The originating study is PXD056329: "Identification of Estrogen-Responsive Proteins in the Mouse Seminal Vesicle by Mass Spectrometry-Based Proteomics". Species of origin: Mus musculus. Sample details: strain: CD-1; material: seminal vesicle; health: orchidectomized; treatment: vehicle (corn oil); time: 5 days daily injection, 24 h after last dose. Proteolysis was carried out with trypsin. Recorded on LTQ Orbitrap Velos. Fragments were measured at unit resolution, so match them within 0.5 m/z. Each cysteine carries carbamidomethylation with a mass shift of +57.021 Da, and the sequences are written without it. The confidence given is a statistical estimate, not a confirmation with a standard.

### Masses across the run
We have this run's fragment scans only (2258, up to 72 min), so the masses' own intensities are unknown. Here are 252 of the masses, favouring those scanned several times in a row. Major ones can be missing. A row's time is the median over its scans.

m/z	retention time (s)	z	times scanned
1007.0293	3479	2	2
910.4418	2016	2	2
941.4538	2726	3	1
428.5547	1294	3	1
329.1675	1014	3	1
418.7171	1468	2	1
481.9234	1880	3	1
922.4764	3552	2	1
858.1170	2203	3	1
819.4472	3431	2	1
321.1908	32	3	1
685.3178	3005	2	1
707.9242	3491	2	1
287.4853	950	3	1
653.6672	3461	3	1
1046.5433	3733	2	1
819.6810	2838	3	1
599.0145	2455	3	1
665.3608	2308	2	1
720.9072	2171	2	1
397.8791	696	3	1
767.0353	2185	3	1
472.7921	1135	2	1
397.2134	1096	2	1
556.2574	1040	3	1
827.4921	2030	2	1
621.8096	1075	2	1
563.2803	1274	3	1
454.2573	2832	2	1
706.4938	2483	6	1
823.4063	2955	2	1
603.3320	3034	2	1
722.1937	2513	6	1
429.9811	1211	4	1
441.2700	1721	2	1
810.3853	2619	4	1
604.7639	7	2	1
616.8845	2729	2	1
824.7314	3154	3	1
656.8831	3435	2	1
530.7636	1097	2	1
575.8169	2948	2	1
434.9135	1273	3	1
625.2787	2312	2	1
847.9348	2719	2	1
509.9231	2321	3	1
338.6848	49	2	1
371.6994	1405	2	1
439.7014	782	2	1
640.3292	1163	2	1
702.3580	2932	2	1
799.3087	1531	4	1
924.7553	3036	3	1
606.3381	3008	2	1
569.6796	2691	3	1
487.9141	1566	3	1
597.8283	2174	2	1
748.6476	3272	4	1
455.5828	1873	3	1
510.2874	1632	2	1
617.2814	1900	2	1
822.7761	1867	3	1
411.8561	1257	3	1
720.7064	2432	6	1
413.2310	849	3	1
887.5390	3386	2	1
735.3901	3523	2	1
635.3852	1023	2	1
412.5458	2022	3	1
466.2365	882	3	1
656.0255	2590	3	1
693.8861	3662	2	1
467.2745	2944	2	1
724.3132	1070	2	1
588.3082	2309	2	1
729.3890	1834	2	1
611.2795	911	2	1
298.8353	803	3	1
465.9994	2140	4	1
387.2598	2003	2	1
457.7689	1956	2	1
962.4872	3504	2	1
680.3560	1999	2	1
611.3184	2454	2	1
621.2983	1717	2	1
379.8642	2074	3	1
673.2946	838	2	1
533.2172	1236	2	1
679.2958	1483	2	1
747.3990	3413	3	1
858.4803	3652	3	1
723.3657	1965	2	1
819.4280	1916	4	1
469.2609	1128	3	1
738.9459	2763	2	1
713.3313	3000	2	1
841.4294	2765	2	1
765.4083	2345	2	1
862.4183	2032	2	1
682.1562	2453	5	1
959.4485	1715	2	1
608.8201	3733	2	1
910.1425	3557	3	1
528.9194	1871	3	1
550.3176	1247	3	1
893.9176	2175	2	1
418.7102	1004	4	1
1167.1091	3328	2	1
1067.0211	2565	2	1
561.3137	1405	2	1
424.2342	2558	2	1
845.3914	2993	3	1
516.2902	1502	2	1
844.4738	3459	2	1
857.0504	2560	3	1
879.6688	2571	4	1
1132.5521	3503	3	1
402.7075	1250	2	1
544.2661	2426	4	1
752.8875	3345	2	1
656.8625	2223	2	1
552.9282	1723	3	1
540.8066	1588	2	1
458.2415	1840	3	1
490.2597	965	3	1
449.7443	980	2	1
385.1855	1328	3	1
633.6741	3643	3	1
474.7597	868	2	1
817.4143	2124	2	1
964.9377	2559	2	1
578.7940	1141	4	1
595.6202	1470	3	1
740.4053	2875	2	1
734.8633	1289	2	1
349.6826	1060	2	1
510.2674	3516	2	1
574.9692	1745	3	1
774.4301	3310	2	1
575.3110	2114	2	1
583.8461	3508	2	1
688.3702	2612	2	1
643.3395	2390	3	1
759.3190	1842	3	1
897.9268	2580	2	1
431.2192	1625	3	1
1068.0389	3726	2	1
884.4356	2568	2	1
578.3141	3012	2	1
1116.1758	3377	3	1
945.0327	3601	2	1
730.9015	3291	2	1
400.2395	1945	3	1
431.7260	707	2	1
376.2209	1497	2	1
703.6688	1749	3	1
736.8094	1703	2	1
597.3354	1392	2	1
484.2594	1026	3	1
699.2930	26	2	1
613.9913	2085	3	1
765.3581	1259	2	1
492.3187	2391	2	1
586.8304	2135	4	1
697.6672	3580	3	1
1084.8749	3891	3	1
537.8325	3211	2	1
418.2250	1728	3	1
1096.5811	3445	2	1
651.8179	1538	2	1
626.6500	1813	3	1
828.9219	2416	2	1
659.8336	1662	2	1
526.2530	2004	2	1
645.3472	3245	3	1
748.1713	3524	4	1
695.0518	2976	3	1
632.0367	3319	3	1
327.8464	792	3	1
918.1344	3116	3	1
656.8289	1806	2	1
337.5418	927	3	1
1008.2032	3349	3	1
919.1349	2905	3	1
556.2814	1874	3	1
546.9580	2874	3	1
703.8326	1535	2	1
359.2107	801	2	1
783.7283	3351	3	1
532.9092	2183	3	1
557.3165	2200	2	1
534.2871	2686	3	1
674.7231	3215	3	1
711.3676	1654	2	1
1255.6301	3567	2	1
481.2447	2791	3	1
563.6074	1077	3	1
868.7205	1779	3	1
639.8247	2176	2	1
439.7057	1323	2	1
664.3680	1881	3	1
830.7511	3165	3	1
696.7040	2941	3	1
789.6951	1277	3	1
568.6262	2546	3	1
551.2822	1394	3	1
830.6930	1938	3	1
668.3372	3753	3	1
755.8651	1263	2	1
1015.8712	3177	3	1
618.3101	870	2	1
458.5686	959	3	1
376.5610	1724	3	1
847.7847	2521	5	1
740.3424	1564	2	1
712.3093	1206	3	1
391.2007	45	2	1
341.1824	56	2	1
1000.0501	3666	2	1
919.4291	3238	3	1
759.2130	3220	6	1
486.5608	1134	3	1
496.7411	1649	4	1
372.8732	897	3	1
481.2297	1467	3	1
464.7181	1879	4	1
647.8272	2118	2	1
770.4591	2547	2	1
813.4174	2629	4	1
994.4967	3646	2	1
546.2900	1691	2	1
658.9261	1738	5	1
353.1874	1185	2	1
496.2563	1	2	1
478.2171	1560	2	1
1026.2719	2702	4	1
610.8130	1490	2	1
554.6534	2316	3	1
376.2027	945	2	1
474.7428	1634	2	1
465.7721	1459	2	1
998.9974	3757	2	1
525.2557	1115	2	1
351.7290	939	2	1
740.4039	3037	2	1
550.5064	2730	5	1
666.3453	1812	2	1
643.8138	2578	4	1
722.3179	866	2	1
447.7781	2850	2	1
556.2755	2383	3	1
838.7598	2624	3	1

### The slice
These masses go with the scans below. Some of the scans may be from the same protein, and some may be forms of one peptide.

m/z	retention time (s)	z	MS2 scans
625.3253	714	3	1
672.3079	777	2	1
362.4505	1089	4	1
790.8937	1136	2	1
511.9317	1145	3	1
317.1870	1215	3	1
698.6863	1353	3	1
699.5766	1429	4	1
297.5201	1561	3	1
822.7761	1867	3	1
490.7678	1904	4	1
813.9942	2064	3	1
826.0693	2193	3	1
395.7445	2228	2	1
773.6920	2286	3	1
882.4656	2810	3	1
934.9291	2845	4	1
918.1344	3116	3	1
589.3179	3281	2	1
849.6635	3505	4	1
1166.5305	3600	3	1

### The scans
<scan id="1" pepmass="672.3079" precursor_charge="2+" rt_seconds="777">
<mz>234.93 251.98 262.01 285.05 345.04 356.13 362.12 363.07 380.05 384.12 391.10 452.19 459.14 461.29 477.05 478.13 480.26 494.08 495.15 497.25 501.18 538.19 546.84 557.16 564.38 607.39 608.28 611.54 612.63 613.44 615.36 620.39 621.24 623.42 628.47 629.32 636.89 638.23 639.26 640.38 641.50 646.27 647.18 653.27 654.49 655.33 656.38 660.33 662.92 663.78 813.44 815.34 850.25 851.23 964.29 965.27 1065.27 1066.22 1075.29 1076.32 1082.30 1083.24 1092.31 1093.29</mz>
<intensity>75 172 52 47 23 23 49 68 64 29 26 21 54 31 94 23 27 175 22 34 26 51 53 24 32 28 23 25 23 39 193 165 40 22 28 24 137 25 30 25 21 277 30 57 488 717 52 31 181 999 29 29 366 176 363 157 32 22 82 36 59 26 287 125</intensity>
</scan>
Annotated peaks: 850.25 = y7, 964.29 = y8, 1092.31 = y9, 615.36 = y10²⁺, 851.23 = y7 13C, 494.08 = b4, 251.98 = b2, 965.27 = y8 13C, 1093.29 = y9 13C, 477.05 = b4-NH3, 1075.29 = y9-NH3, 234.93 = b2-NH3, 363.07 = b3-NH3, 380.05 = b3, 1082.30 = b9, 262.01 = y2, 538.19 = y4, 362.12 = b3-H2O, 1076.32 = y9-NH3 13C, 1065.27 = b9-NH3, 639.26 = y5, 391.10 = y3, 1083.24 = b9 13C, 478.13 = b4-NH3 13C, 1066.22 = b9-NH3 13C, 495.15 = b4 13C
Likeliest peptide: NHQNPNTFESR
Posterior probability: 0.99
Protein: Nucleobindin-2 (Nucb2, P81117)

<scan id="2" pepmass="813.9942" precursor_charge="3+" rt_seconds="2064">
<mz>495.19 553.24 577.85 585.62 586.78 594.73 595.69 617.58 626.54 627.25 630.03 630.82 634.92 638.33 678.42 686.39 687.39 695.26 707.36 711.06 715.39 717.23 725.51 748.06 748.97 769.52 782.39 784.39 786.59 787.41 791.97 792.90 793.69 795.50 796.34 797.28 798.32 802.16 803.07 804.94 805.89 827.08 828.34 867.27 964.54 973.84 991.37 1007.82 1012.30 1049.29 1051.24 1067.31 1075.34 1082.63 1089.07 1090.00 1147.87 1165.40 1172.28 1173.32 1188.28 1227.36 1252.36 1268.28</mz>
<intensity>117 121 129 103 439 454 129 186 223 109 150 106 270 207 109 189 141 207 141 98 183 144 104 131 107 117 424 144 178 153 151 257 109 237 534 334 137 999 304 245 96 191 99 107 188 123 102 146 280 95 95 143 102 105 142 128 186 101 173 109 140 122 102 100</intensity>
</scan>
Annotated peaks: 594.73 = y9²⁺, 795.50 = y13²⁺, 695.26 = y11²⁺, 638.33 = y10²⁺, 707.36 = b6, 553.24 = y4, 495.19 = b4, 1252.36 = b12, 1165.40 = b11 or y20²⁺
Likeliest peptide: [Gln->pyro-Glu]-QHMDPDGSSINSPTYCNQM[Oxidation]MK
Posterior probability: 0.50
Competing matches: [Gln->pyro-Glu]-QHMDPDGSSINSPTYCNQMM[Oxidation]K - 0.45
Protein: Ribonuclease pancreatic (Rnase1, P00683)

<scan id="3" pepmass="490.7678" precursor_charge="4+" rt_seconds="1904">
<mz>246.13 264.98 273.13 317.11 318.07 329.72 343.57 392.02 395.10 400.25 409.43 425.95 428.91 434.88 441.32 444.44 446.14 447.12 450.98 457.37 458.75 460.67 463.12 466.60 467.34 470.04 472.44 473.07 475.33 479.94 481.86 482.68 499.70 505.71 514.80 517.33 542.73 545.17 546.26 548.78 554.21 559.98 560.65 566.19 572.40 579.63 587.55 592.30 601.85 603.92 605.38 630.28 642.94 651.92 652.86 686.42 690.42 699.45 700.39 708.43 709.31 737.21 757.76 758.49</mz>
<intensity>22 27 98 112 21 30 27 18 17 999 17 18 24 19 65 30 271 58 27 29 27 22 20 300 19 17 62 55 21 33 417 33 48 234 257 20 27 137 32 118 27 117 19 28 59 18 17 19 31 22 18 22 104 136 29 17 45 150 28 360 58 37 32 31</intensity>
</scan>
Annotated peaks: 708.43 = b13²⁺, 446.14 = y4, 699.45 = b13-H2O²⁺, 545.17 = y5, 651.92 = b12²⁺, 317.11 = y3, 642.94 = b12-H2O²⁺, 273.13 = y5²⁺, 572.40 = y11²⁺, 447.12 = y4 13C, 546.26 = y5 13C, 264.98 = b2, 246.13 = y2
Likeliest peptide: YTQKAPQVSTPTLVEAAR
Posterior probability: 0.99
Protein: Albumin (Alb, P07724)

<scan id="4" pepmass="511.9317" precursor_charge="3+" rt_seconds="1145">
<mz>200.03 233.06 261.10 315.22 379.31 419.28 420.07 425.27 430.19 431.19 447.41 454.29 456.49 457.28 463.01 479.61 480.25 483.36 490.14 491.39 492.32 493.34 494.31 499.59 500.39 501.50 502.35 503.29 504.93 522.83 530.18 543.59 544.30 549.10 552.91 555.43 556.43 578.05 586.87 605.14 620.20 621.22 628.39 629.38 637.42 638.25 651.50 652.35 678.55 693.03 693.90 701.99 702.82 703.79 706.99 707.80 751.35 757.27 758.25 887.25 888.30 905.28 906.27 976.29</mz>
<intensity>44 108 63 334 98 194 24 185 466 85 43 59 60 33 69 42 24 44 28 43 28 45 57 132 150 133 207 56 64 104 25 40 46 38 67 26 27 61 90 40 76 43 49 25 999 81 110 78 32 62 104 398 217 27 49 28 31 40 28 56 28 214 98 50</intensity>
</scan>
Annotated peaks: 637.42 = y11²⁺, 430.19 = y4, 315.22 = y6²⁺, 905.28 = b7, 425.27 = y11³⁺, 233.06 = a2, 693.90 = y12²⁺, 522.83 = y9²⁺, 906.27 = b7 13C, 586.87 = y10²⁺, 431.19 = y4 13C, 552.91 = b9²⁺, 261.10 = b2, 490.14 = b4
Likeliest peptide: FLTQHYDAKPTGR
Posterior probability: 0.98
Protein: Angiogenin-3 (Ang3, P97802)

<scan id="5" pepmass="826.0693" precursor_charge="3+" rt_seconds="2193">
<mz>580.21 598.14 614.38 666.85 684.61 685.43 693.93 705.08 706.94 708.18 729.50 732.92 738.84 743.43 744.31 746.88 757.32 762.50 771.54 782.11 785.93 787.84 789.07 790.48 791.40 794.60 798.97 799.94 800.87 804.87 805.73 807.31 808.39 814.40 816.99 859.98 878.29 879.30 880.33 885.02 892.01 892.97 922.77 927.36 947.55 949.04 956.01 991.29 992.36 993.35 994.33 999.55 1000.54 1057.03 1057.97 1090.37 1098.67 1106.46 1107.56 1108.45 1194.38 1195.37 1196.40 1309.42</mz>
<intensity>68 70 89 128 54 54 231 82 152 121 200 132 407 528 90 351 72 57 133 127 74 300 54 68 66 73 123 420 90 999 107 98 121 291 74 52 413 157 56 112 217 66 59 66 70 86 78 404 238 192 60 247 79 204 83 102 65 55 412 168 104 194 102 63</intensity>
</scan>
Annotated peaks: 743.43 = b13²⁺, 799.94 = b14²⁺, 878.29 = y8, 1107.56 = y20²⁺, 738.84 = y20³⁺, 991.29 = y9, 787.84 = y21³⁺, 999.55 = y18²⁺, 992.36 = y9 13C, 693.93 = b12²⁺ or b6, 892.01 = y16²⁺, 1057.03 = y19²⁺, 879.30 = y8 13C, 706.94 = y13²⁺, 771.54 = y14²⁺, 666.85 = y18³⁺, 885.02 = b16²⁺, 1090.37 = y10, 807.31 = b7, 614.38 = y11²⁺, 949.04 = b17²⁺, 705.08 = y19³⁺, 956.01 = y17²⁺, 580.21 = y5
Likeliest peptide: DFTDSQLQEGKHVIGLQM[Oxidation]GSNR
Posterior probability: 0.99
Protein: Transgelin (Tagln, P37804)

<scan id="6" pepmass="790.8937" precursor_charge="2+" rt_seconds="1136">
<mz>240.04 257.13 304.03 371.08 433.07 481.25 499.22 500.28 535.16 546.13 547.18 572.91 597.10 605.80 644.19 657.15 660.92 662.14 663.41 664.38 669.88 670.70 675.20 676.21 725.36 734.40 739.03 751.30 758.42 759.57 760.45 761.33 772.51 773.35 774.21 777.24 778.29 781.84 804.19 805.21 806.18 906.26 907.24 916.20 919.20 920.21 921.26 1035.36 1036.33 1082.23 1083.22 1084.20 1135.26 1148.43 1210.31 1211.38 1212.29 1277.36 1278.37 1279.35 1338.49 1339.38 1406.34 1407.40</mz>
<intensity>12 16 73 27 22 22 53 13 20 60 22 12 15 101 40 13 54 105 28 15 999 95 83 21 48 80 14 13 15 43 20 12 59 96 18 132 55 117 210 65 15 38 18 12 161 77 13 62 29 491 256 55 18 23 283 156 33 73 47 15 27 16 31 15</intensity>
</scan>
Annotated peaks: 669.88 = y10²⁺, 1082.23 = y8, 1210.31 = y9, 1083.22 = y8 13C, 804.19 = y6, 919.20 = y7, 1211.38 = y9 13C, 777.24 = b6, 781.84 = precursor-H2O²⁺, 662.14 = b5, 605.80 = y9²⁺, 675.20 = y5, 734.40 = y11²⁺, 920.21 = y7 13C, 304.03 = y2, 1277.36 = b10, 805.21 = y6 13C, 1035.36 = b8, 546.13 = y4, 778.29 = b6 13C, 499.22 = b4, 1278.37 = b10 13C, 644.19 = b5-H2O, 906.26 = b7, 1036.33 = b8 13C, 1338.49 = y10, 371.08 = b3, 1148.43 = b9, 481.25 = b4-H2O, 547.18 = y4 13C, 433.07 = y3, 676.21 = y5 13C, 907.24 = b7 13C, 1339.38 = y10 13C, 500.28 = b4 13C
Likeliest peptide: IEKKYDEELEER
Posterior probability: 0.99
Protein: Transgelin (Tagln, P37804)

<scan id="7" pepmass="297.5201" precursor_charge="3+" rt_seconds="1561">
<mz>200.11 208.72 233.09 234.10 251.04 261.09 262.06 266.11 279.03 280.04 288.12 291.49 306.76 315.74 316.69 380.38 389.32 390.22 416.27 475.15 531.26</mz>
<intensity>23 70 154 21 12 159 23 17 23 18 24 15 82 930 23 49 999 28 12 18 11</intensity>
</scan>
Annotated peaks: 389.32 = y6²⁺, 315.74 = y5²⁺, 261.09 = b2, 233.09 = a2, 306.76 = y5-H2O²⁺, 208.72 = y3²⁺, 288.12 = y2, 475.15 = b4, 531.26 = y4
Likeliest peptide: LFVDKIR
Posterior probability: 0.99
Protein: ATP synthase peripheral stalk subunit F6, mitochondrial (Atp5pf, P97450)

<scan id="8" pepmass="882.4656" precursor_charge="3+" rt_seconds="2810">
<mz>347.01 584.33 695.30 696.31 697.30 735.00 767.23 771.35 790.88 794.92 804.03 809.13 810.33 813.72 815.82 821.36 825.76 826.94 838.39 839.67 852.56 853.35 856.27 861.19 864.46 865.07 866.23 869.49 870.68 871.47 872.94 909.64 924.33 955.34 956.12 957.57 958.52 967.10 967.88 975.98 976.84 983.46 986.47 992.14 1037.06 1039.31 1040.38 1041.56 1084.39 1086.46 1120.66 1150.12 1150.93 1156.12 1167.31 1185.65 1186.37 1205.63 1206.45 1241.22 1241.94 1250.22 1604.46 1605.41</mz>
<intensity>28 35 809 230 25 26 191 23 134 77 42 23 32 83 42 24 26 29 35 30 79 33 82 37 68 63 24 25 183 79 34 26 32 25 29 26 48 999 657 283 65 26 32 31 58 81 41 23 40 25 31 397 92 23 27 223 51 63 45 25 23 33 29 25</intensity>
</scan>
Annotated peaks: 967.10 = b17-H2O²⁺, 695.30 = y7, 1150.12 = y21²⁺, 975.98 = b17²⁺, 696.31 = y7 13C, 1185.65 = y22²⁺, 767.23 = y21³⁺, 790.88 = y22³⁺, 1039.31 = y10, 865.07 = b7, 1037.06 = y19²⁺, 1040.38 = y10 13C, 861.19 = b15²⁺, 584.33 = y11²⁺, 924.33 = y9, 810.33 = y8, 826.94 = y16²⁺, 347.01 = b3, 955.34 = y18²⁺, 866.23 = b7 13C
Likeliest peptide: QFAPEYEKIASTLKDNDPPIAVAK
Posterior probability: 0.99
Protein: Protein disulfide-isomerase A4 (Pdia4, P08003)

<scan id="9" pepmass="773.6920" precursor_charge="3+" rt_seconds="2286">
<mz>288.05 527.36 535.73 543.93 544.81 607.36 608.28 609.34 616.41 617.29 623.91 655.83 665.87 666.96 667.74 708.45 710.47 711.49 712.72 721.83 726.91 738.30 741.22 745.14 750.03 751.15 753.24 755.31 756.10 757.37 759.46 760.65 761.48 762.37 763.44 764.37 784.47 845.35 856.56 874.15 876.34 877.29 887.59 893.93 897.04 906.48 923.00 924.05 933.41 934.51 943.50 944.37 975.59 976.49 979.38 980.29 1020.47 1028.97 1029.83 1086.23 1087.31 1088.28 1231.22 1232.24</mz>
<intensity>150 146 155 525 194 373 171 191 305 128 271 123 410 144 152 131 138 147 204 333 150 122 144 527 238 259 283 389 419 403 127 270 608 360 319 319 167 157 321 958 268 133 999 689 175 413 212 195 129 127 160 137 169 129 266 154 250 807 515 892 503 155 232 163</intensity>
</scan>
Annotated peaks: -
Likeliest peptide: no reliable match

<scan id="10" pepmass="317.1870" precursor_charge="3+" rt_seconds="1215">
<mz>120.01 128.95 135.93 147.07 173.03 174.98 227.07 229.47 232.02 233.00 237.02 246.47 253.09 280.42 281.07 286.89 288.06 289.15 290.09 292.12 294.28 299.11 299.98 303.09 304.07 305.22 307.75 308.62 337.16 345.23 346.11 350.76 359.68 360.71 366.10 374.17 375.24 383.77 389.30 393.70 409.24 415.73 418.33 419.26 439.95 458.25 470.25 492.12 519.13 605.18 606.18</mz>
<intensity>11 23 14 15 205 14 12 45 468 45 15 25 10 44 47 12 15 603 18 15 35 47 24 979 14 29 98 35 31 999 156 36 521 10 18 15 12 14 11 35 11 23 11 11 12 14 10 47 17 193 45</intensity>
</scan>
Annotated peaks: 345.23 = y3, 303.09 = b5²⁺, 359.68 = b6²⁺, 232.02 = y2, 173.03 = y3²⁺, 605.18 = b5, 492.12 = y4, 229.47 = b4²⁺, 606.18 = b5 13C, 246.47 = y4²⁺
Likeliest peptide: KLSEFLGR
Posterior probability: 0.70
Competing matches: YKEALLGR - 0.10; something unlisted - 0.20

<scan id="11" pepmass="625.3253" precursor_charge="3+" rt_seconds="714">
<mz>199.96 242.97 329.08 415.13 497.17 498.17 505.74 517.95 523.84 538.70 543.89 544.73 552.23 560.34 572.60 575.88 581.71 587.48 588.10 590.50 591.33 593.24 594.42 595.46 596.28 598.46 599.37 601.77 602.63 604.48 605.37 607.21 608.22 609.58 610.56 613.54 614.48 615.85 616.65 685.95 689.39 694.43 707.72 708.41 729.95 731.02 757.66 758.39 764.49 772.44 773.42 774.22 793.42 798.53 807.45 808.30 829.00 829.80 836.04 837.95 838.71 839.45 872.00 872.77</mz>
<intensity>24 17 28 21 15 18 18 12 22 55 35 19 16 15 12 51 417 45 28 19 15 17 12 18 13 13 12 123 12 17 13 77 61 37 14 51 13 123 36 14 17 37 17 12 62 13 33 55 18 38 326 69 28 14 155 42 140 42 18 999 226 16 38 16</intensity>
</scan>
Annotated peaks: 837.95 = y14²⁺, 581.71 = b15³⁺, 773.42 = y13²⁺, 807.45 = b14²⁺, 829.00 = y14-H2O²⁺, 615.85 = b11-H2O²⁺, 601.77 = y15³⁺, 729.95 = y12²⁺, 872.00 = b15²⁺, 694.43 = y11²⁺, 329.08 = b3
Likeliest peptide: AKESAQRPSHREHVEL
Posterior probability: 0.99
Protein: Carboxylesterase 1D (Ces1d, Q8VCT4)

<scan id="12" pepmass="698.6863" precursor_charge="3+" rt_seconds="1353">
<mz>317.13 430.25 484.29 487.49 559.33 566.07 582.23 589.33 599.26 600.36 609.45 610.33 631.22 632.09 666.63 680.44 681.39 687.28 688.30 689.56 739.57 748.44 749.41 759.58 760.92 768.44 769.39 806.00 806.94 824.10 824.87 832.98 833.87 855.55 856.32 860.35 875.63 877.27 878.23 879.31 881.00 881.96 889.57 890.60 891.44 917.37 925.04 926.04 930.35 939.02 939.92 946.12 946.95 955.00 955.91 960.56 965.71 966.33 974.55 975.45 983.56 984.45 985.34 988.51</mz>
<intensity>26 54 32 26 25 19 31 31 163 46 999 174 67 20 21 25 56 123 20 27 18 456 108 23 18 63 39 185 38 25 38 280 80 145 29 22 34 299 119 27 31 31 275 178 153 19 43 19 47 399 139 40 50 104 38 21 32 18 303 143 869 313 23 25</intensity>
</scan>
Annotated peaks: 609.45 = y11²⁺, 983.56 = y18²⁺, 748.44 = y13²⁺, 939.02 = b17²⁺, 974.55 = b18²⁺, 877.27 = b8, 832.98 = b15²⁺, 889.57 = b16²⁺, 806.00 = y14²⁺, 599.26 = b6, 855.55 = y15²⁺, 878.23 = b8 13C, 955.00 = y17²⁺, 768.44 = b14²⁺, 430.25 = y4, 600.36 = b6 13C, 484.29 = b5, 589.33 = b11²⁺, 317.13 = y3, 559.33 = y5, 860.35 = b8-NH3
Likeliest peptide: KGQAVDYDGSRTQEEIVAK
Posterior probability: 0.99
Protein: Protein disulfide-isomerase A4 (Pdia4, P08003)

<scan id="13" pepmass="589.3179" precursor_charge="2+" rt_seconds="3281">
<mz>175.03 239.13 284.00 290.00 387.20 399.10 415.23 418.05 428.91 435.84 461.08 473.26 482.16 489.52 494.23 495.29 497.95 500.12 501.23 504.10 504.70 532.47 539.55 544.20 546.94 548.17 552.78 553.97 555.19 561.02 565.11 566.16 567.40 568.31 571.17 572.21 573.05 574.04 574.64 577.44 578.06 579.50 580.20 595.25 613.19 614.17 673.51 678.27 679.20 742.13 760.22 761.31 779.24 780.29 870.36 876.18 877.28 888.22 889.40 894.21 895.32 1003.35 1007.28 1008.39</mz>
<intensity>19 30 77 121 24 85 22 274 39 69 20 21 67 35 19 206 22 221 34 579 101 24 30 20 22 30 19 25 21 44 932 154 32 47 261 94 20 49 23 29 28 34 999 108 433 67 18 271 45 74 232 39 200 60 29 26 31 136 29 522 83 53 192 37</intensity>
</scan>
Annotated peaks: -
Likeliest peptide: unassigned

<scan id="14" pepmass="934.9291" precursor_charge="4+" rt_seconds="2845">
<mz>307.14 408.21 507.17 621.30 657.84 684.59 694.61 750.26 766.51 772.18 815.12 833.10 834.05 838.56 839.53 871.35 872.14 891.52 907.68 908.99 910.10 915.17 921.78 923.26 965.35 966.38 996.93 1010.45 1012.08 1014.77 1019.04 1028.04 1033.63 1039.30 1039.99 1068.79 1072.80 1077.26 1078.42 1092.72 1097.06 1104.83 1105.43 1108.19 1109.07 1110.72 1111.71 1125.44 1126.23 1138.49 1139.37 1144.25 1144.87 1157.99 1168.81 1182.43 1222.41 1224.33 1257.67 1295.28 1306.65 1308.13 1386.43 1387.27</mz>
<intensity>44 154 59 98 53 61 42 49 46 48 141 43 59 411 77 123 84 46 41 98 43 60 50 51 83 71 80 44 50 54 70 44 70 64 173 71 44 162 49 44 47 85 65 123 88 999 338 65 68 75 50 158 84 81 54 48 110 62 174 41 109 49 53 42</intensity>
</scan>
Annotated peaks: 1257.67 = y22-H2O²⁺, 1077.26 = b29³⁺, 1144.25 = b31³⁺, 408.21 = y3, 871.35 = b24³⁺, 621.30 = y5, 965.35 = y8, 1157.99 = y31-H2O³⁺, 1125.44 = y9, 507.17 = y4, 750.26 = y6, 307.14 = y2
Likeliest peptide: DMTNGSCKPVNTFVHEPLADVQAVCSQENVTCK with an M+1 precursor
Posterior probability: 0.55
Competing matches: DMTN[Deamidated]GSCKPVNTFVHEPLADVQAVCSQENVTCK - 0.20; DMTNGSCKPVN[Deamidated]TFVHEPLADVQAVCSQENVTCK - 0.05; something unlisted - 0.20
Protein: Ribonuclease pancreatic (Rnase1, P00683), if the peptide is right

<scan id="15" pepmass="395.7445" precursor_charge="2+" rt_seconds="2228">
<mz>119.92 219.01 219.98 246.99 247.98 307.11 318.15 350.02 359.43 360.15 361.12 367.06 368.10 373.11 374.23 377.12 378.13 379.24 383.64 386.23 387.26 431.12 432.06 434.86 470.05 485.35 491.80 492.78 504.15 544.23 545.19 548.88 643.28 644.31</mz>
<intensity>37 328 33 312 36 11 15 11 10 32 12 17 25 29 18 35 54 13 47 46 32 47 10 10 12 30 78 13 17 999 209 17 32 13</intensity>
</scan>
Annotated peaks: 544.23 = y5, 219.01 = a2, 246.99 = b2, 431.12 = y4, 119.92 = a1, 360.15 = b3, 643.28 = y6, 432.06 = y4 13C
Likeliest peptide: M[Oxidation]VLGKVK
Posterior probability: 0.90
Protein: Arrestin domain-containing protein 3 (Arrdc3, Q7TPQ9)

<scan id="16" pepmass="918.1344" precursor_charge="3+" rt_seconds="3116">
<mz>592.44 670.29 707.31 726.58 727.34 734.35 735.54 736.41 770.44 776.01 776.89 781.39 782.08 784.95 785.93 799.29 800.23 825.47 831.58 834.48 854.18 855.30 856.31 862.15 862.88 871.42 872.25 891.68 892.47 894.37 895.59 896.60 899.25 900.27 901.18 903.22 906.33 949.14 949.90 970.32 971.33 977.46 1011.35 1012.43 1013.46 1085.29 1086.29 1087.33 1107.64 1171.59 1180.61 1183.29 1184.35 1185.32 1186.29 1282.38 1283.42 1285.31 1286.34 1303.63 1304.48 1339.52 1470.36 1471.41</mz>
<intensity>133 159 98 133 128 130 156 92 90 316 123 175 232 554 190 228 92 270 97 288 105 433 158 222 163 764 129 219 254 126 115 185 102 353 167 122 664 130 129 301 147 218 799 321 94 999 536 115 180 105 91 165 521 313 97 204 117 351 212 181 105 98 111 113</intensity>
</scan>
Annotated peaks: 1085.29 = y9, 1011.35 = b9, 871.42 = y16²⁺, 784.95 = b15²⁺, 1086.29 = y9 13C, 1184.35 = y10, 855.30 = y7, 1285.31 = y11, 1012.43 = b9 13C, 1185.32 = y10 13C, 970.32 = y8, 834.48 = b16²⁺, 799.29 = b7, 891.68 = b17²⁺, 977.46 = y18²⁺, 1286.34 = y11 13C, 1303.63 = b24²⁺, 670.29 = b13²⁺, 856.31 = y7 13C, 971.33 = y8 13C, 734.35 = b14²⁺, 707.31 = y12²⁺, 1339.52 = b13, 800.23 = b7 13C, 1180.61 = b22²⁺
Likeliest peptide: LEEGKEILVGDVGQTVDDPYTTFVK
Posterior probability: 0.99
Protein: Cofilin-1 (Cfl1, P18760)

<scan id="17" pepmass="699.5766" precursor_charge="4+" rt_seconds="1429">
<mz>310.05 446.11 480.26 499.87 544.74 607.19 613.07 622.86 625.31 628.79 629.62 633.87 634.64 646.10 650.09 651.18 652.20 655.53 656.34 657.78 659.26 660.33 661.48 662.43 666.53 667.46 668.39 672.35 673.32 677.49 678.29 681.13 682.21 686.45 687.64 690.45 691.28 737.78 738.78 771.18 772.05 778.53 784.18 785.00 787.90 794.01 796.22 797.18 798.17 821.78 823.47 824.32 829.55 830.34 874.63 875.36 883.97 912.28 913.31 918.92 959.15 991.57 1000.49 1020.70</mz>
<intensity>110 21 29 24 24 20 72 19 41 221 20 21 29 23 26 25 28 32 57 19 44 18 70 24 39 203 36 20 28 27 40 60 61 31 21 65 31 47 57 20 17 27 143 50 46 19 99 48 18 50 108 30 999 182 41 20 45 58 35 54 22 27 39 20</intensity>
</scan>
Annotated peaks: 829.55 = b22³⁺, 628.79 = y15³⁺, 667.46 = b18³⁺, 784.18 = y19³⁺, 310.05 = y2, 823.47 = b22-H2O³⁺, 796.22 = y6, 681.13 = y5-H2O, 912.28 = b9, 918.92 = b17²⁺, 913.31 = b9 13C, 959.15 = y7, 446.11 = b5
Likeliest peptide: SSSALHITDCHLKGNSKYPNCDYK
Posterior probability: 0.99
Protein: Ribonuclease pancreatic (Rnase1, P00683)

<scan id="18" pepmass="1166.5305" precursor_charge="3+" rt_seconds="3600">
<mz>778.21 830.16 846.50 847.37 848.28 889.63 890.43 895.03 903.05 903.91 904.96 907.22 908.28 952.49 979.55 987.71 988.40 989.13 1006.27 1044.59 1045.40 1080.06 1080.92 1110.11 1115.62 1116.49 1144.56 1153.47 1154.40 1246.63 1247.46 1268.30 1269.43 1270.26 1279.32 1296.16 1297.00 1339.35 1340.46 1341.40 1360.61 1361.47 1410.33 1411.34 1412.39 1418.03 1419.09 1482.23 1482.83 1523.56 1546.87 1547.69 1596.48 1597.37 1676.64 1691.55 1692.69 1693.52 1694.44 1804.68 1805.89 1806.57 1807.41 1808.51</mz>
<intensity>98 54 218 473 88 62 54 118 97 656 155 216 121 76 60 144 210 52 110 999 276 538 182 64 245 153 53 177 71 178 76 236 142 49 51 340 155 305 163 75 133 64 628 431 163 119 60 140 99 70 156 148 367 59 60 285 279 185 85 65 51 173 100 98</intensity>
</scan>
Annotated peaks: 1044.59 = y19²⁺ or b19²⁺, 903.91 = b16²⁺, 1410.33 = b12 or y12, 1080.06 = b20²⁺, 847.37 = b15²⁺, 1596.48 = b29²⁺, 1296.16 = b24²⁺, 1339.35 = y11, 1691.55 = y15, 1692.69 = y15 13C, 1115.62 = b21²⁺, 1268.30 = y10, 846.50 = y15²⁺, 907.22 = y7, 1246.63 = b23²⁺, 1806.57 = b16, 1340.46 = y11 13C, 1546.87 = b28²⁺, 987.71 = b18²⁺, 1269.43 = y10 13C, 1482.23 = b27²⁺, 1360.61 = b25²⁺, 908.28 = y7 13C, 1418.03 = b26²⁺, 1006.27 = y8, 1807.41 = b16 13C, 778.21 = y6, 903.05 = y16²⁺, 952.49 = b17²⁺, 1523.56 = y13, 1804.68 = y16, 1110.11 = y20²⁺, 989.13 = y8-NH3, 1279.32 = b11
Likeliest peptide: AHCLSEVEHDTMPADLPAIAADFVEDQEVCK
Posterior probability: 0.99
Protein: Albumin (Alb, P07724)

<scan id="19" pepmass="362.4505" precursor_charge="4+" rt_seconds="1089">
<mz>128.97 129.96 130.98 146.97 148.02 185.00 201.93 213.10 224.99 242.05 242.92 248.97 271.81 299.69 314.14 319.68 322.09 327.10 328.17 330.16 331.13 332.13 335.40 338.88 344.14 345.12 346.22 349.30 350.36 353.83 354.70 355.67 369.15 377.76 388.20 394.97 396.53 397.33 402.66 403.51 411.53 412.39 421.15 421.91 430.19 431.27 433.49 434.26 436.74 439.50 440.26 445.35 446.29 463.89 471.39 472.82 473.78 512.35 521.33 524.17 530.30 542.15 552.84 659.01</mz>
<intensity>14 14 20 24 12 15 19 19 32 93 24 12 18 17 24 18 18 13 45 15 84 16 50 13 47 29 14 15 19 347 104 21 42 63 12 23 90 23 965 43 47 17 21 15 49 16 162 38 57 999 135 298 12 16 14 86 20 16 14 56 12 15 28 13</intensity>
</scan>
Annotated peaks: -
Likeliest peptide: no reliable match

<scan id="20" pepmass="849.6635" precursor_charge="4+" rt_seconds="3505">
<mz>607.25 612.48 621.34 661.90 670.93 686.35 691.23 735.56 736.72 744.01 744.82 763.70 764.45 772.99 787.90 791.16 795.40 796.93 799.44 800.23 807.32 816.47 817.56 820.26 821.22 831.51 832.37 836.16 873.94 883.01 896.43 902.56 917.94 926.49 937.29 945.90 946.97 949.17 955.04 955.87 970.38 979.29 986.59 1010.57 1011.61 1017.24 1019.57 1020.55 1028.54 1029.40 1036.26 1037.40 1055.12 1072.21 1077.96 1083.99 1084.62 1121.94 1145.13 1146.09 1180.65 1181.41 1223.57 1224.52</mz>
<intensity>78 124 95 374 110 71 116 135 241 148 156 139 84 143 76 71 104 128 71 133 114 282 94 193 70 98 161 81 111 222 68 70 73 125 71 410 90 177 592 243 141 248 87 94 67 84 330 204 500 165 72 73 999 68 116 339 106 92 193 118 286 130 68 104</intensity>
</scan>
Annotated peaks: 1055.12 = b30³⁺, 955.04 = y18²⁺, 1028.54 = y19²⁺, 945.90 = b27³⁺ or y18-H2O²⁺, 1083.99 = b31³⁺, 1180.65 = b23²⁺, 816.47 = b16²⁺ or b24³⁺, 883.01 = y16²⁺, 820.26 = y7, 1145.13 = b22²⁺, 772.99 = b15²⁺, 926.49 = y17²⁺, 691.23 = y6, 670.93 = b13²⁺, 621.34 = b12²⁺, 1121.94 = y21²⁺, 821.22 = y7 13C, 1223.57 = b12-H2O
Likeliest peptide: AVIGDHGDEIFSVFGSPFLKDGASEEETNLSK
Posterior probability: 0.99
Protein: Carboxylesterase 1D (Ces1d, Q8VCT4)

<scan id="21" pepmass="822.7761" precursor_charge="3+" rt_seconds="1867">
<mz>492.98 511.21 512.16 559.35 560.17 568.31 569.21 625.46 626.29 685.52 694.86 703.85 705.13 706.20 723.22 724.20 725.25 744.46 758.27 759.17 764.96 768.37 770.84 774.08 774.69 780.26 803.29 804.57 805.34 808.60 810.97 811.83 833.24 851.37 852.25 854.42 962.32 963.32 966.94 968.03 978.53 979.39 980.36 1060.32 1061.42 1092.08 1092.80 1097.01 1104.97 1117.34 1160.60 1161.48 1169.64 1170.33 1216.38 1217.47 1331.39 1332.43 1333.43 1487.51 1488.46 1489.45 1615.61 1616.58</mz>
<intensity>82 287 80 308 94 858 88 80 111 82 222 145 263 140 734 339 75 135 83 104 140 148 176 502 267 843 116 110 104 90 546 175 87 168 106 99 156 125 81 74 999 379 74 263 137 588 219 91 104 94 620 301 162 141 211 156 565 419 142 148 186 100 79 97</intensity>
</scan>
Annotated peaks: 978.53 = b18²⁺, 568.31 = y10²⁺, 723.22 = y6, 1160.60 = b21²⁺, 1092.08 = b20²⁺, 774.08 = b21³⁺, 979.39 = y8, 724.20 = y6 13C, 559.35 = b10²⁺, 511.21 = y4, 694.86 = b13²⁺ or y13-H2O²⁺, 770.84 = y20³⁺, 851.37 = y7, 962.32 = y8-NH3, 1487.51 = b14, 768.37 = y14²⁺, 703.85 = y13²⁺, 744.46 = b14²⁺, 803.29 = b7, 626.29 = y5, 852.25 = y7 13C, 1104.97 = y19²⁺, 1616.58 = b15 13C, 808.60 = b15²⁺, 966.94 = y17²⁺, 512.16 = y4 13C, 1615.61 = b15, 980.36 = y8 13C
Likeliest peptide: GVTYLLRQEGVDGVQKPDVQHK
Posterior probability: 0.99
Protein: Alpha-1B-glycoprotein (A1bg, Q19LI2)

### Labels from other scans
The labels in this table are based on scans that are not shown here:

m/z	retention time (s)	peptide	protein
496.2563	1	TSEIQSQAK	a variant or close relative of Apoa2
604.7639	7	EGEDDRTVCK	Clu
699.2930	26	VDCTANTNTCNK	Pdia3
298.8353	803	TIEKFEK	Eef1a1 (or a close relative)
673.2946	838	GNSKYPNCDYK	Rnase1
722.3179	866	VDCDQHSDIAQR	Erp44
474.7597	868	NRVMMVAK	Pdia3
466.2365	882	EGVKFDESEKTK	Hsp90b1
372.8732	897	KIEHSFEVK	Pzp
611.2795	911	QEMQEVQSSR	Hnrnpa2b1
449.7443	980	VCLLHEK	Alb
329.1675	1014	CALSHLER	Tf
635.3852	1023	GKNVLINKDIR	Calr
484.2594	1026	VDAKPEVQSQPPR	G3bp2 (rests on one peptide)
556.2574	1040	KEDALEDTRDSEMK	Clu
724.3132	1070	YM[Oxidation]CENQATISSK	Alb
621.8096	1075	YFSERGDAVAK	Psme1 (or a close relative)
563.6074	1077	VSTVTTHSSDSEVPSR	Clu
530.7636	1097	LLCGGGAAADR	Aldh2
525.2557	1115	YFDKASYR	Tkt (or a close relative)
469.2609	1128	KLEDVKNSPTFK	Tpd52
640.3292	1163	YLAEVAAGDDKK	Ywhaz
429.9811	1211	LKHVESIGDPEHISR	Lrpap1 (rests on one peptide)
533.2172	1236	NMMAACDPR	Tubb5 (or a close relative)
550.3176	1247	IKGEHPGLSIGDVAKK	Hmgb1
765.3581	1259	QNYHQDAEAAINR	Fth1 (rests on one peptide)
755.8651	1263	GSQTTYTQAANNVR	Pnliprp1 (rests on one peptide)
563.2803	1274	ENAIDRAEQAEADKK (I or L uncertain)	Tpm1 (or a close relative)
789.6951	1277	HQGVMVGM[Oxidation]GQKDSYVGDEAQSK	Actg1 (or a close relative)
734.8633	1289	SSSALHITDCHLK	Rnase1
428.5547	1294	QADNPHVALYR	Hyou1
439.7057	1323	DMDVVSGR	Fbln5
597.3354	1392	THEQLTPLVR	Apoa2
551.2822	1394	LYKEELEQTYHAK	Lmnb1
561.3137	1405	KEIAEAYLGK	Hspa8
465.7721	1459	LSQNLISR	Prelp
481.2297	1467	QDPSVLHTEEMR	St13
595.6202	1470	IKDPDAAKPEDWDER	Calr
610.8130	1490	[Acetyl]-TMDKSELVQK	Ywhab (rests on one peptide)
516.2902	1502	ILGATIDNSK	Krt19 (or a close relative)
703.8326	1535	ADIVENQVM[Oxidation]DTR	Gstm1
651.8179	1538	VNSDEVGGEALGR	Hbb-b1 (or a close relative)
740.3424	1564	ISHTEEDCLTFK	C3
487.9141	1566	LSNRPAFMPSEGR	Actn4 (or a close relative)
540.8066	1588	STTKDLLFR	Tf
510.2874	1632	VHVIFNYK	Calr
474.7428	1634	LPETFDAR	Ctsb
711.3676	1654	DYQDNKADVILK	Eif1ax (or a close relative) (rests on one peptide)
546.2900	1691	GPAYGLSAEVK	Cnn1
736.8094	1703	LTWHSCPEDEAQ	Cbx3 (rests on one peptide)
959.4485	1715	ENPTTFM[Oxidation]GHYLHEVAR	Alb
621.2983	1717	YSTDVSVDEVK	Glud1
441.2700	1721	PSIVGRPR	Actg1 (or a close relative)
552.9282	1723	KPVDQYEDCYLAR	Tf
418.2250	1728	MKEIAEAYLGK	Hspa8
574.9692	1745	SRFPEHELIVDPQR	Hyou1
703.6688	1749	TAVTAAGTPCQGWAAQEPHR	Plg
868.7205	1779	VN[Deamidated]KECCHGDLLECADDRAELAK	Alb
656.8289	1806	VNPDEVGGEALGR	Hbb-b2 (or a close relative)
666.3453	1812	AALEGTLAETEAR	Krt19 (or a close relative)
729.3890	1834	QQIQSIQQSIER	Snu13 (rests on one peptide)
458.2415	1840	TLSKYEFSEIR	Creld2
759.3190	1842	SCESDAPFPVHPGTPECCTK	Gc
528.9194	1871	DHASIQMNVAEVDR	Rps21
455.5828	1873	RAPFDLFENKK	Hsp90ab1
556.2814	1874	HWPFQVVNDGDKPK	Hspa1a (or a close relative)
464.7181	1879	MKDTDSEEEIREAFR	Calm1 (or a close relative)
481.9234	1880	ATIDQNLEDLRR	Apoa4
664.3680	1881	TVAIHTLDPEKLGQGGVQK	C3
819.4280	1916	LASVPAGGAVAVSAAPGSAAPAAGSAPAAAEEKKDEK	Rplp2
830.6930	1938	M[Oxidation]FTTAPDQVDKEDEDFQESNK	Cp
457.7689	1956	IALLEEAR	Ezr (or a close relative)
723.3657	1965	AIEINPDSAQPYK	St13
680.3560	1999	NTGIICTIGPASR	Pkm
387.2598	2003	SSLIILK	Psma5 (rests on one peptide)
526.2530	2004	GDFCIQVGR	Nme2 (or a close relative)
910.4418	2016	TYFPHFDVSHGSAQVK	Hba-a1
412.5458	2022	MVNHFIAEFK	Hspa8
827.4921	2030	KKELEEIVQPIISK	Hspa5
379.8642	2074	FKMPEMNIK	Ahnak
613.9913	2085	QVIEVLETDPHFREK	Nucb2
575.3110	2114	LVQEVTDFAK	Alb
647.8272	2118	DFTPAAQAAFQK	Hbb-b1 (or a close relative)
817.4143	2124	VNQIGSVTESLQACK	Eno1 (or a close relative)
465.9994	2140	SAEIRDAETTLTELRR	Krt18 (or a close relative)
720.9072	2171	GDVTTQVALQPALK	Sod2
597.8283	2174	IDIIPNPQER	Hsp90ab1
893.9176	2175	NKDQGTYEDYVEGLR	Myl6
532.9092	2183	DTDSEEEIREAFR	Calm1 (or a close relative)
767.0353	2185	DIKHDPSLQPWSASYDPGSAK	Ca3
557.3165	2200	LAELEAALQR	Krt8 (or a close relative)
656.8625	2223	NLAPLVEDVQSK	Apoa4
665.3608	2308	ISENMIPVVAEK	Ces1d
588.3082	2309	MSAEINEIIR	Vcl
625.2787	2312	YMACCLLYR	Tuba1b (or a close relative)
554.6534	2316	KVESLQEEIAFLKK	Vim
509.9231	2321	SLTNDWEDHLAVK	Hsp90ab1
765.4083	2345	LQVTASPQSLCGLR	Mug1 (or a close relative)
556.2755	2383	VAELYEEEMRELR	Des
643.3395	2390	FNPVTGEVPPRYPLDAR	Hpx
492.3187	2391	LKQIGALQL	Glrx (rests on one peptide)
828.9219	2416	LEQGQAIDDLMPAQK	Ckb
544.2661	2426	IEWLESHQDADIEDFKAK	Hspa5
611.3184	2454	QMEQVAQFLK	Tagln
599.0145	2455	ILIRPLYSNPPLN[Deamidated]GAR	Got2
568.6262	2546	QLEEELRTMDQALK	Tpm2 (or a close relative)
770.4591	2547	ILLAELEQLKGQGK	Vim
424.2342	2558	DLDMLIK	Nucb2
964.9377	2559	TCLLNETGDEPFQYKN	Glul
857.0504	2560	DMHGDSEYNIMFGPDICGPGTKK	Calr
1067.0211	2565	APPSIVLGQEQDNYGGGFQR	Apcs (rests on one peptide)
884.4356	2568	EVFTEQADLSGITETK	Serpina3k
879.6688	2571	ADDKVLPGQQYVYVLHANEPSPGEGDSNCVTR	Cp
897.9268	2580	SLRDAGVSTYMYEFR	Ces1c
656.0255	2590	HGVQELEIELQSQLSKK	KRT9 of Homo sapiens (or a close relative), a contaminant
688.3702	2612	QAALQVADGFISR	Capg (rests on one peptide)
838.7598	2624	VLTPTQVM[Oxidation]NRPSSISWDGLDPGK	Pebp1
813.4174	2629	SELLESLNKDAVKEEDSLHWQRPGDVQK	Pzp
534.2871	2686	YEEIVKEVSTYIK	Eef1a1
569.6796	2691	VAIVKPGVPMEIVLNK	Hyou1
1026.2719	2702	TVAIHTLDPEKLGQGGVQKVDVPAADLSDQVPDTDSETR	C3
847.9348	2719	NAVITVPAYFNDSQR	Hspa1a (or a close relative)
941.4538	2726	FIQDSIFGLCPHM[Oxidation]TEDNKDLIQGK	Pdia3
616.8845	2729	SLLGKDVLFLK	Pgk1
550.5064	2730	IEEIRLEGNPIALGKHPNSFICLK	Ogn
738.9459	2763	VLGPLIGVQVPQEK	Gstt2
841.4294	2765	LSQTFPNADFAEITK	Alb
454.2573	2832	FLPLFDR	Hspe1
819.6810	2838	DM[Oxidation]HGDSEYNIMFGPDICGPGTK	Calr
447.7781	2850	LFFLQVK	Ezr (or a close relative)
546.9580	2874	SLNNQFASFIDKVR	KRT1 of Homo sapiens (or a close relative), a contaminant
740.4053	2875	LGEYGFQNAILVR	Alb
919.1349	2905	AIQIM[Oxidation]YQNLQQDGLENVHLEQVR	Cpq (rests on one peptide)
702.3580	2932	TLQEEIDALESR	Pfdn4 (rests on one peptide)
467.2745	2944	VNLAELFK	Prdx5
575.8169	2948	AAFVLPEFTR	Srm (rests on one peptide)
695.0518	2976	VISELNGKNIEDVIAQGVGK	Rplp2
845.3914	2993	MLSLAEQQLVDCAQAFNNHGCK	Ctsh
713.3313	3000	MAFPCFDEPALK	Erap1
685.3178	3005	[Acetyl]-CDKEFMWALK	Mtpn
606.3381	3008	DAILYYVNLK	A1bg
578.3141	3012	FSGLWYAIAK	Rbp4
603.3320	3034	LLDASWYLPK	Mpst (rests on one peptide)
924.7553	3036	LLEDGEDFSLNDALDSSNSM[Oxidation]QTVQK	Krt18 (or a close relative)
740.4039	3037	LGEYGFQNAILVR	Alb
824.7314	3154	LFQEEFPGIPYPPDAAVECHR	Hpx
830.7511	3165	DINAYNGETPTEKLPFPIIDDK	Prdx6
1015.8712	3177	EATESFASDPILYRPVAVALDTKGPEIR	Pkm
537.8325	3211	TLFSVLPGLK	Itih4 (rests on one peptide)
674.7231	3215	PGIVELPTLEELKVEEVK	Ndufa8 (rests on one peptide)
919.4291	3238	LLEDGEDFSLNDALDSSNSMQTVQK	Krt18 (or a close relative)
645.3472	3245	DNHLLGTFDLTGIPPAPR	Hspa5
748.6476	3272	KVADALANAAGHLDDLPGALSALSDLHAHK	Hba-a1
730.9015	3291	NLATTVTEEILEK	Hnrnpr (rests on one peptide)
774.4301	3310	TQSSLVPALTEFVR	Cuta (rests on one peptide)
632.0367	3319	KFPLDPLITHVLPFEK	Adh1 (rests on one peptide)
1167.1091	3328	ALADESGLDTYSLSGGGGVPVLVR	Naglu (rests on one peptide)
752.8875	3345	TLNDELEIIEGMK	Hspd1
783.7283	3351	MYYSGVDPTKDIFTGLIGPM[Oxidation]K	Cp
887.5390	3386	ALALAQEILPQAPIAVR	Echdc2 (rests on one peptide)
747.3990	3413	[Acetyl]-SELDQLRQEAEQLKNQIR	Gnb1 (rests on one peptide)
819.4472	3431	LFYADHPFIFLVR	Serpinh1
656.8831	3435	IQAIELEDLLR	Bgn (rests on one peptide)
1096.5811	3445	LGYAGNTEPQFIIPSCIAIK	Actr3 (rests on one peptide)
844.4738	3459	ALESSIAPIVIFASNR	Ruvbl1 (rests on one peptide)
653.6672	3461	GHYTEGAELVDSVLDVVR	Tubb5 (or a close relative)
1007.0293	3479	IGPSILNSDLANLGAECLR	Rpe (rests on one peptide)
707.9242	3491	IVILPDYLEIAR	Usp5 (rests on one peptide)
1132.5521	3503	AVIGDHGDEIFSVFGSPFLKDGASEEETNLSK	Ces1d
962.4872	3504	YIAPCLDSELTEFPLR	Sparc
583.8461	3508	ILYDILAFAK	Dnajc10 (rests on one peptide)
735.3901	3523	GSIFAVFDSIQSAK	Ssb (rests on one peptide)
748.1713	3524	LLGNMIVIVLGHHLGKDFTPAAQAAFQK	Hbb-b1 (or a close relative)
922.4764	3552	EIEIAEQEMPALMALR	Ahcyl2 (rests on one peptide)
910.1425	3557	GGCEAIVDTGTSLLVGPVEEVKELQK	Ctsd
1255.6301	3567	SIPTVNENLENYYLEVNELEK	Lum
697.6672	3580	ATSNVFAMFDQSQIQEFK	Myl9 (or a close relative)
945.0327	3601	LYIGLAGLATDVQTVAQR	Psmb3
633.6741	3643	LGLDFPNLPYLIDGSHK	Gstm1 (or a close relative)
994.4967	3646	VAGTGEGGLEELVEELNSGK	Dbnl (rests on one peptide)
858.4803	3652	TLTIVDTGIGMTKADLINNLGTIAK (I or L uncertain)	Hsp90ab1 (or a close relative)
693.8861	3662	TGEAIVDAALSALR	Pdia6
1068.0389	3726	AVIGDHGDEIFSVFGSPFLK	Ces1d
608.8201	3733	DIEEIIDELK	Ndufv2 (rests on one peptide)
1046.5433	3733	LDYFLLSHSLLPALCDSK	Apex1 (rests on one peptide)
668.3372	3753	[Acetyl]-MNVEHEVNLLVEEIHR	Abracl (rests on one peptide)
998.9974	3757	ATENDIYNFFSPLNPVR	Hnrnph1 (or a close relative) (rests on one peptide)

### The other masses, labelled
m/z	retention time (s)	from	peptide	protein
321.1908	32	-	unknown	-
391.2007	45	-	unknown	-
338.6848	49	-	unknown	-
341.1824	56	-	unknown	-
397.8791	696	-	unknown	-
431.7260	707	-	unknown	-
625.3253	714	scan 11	AKESAQRPSHREHVEL	Ces1d
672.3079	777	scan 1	NHQNPNTFESR	Nucb2
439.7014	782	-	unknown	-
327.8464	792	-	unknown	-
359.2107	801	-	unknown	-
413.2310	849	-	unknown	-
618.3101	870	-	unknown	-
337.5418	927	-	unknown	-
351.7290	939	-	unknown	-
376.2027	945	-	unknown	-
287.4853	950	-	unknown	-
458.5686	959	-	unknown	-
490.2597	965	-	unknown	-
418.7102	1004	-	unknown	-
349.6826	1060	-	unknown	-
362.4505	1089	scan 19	unknown	-
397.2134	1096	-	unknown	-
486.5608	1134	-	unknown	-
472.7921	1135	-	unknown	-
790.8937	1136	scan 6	IEKKYDEELEER	Tagln
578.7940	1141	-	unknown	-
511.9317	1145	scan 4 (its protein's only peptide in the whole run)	FLTQHYDAKPTGR	Ang3 (rests on one peptide)
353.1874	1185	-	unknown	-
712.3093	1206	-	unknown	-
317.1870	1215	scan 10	KLSEFLGR (uncertain)	-
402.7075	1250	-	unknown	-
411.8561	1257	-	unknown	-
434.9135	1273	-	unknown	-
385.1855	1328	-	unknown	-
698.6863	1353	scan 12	KGQAVDYDGSRTQEEIVAK	Pdia4
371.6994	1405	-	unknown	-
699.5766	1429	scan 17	SSSALHITDCHLKGNSKYPNCDYK	Rnase1
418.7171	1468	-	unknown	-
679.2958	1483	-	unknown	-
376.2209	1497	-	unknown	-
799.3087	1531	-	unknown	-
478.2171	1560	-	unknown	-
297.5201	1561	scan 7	LFVDKIR	Atp5pf
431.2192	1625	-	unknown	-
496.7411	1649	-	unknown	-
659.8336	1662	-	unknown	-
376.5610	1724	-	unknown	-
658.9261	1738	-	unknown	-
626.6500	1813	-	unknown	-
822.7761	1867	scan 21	GVTYLLRQEGVDGVQKPDVQHK	A1bg
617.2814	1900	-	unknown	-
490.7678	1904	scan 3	YTQKAPQVSTPTLVEAAR	Alb
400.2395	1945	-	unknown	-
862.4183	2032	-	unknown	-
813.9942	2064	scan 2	[Gln->pyro-Glu]-QHMDPDGSSINSPTYCNQM[Oxidation]MK (site uncertain)	Rnase1
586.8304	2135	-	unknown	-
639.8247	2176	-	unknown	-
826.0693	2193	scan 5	DFTDSQLQEGKHVIGLQM[Oxidation]GSNR	Tagln
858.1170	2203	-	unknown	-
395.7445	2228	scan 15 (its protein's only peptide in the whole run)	M[Oxidation]VLGKVK	Arrdc3 (rests on one peptide)
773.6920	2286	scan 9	unknown	-
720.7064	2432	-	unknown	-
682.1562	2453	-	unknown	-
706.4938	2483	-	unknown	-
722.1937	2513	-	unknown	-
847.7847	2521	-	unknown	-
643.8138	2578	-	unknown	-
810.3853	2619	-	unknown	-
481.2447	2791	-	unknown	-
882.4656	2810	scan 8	QFAPEYEKIASTLKDNDPPIAVAK	Pdia4
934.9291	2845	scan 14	DMTNGSCKPVNTFVHEPLADVQAVCSQENVTCK with an M+1 precursor (uncertain)	Rnase1, if the peptide is right
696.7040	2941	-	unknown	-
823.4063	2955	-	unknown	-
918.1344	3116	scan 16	LEEGKEILVGDVGQTVDDPYTTFVK	Cfl1
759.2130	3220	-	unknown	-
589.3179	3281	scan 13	unknown	-
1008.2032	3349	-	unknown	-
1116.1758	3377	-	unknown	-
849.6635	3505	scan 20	AVIGDHGDEIFSVFGSPFLKDGASEEETNLSK	Ces1d
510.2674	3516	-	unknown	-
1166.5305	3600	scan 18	AHCLSEVEHDTMPADLPAIAADFVEDQEVCK	Alb
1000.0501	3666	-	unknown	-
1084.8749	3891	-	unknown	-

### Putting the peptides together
- Scans 2 and 17: 2 peptides of Ribonuclease pancreatic (Rnase1, P00683). These scans cover residues 36-56 and 100-123 of its 149 residues. Scan 14 may belong here too.
- Scans 3 and 18: 2 peptides of Albumin (Alb, P07724). These scans cover residues 311-341 and 435-452 of its 608 residues.
- Scans 5 and 6: 2 peptides of Transgelin (Tagln, P37804). These scans cover residues 18-29 and 162-183 of its 201 residues.
- Scans 8 and 12: 2 peptides of Protein disulfide-isomerase A4 (Pdia4, P08003). These scans cover residues 89-112 and 138-156 of its 638 residues.
- Scans 11 and 20: 2 peptides of Carboxylesterase 1D (Ces1d, Q8VCT4). These scans cover residues 461-492 and 550-565 of its 565 residues.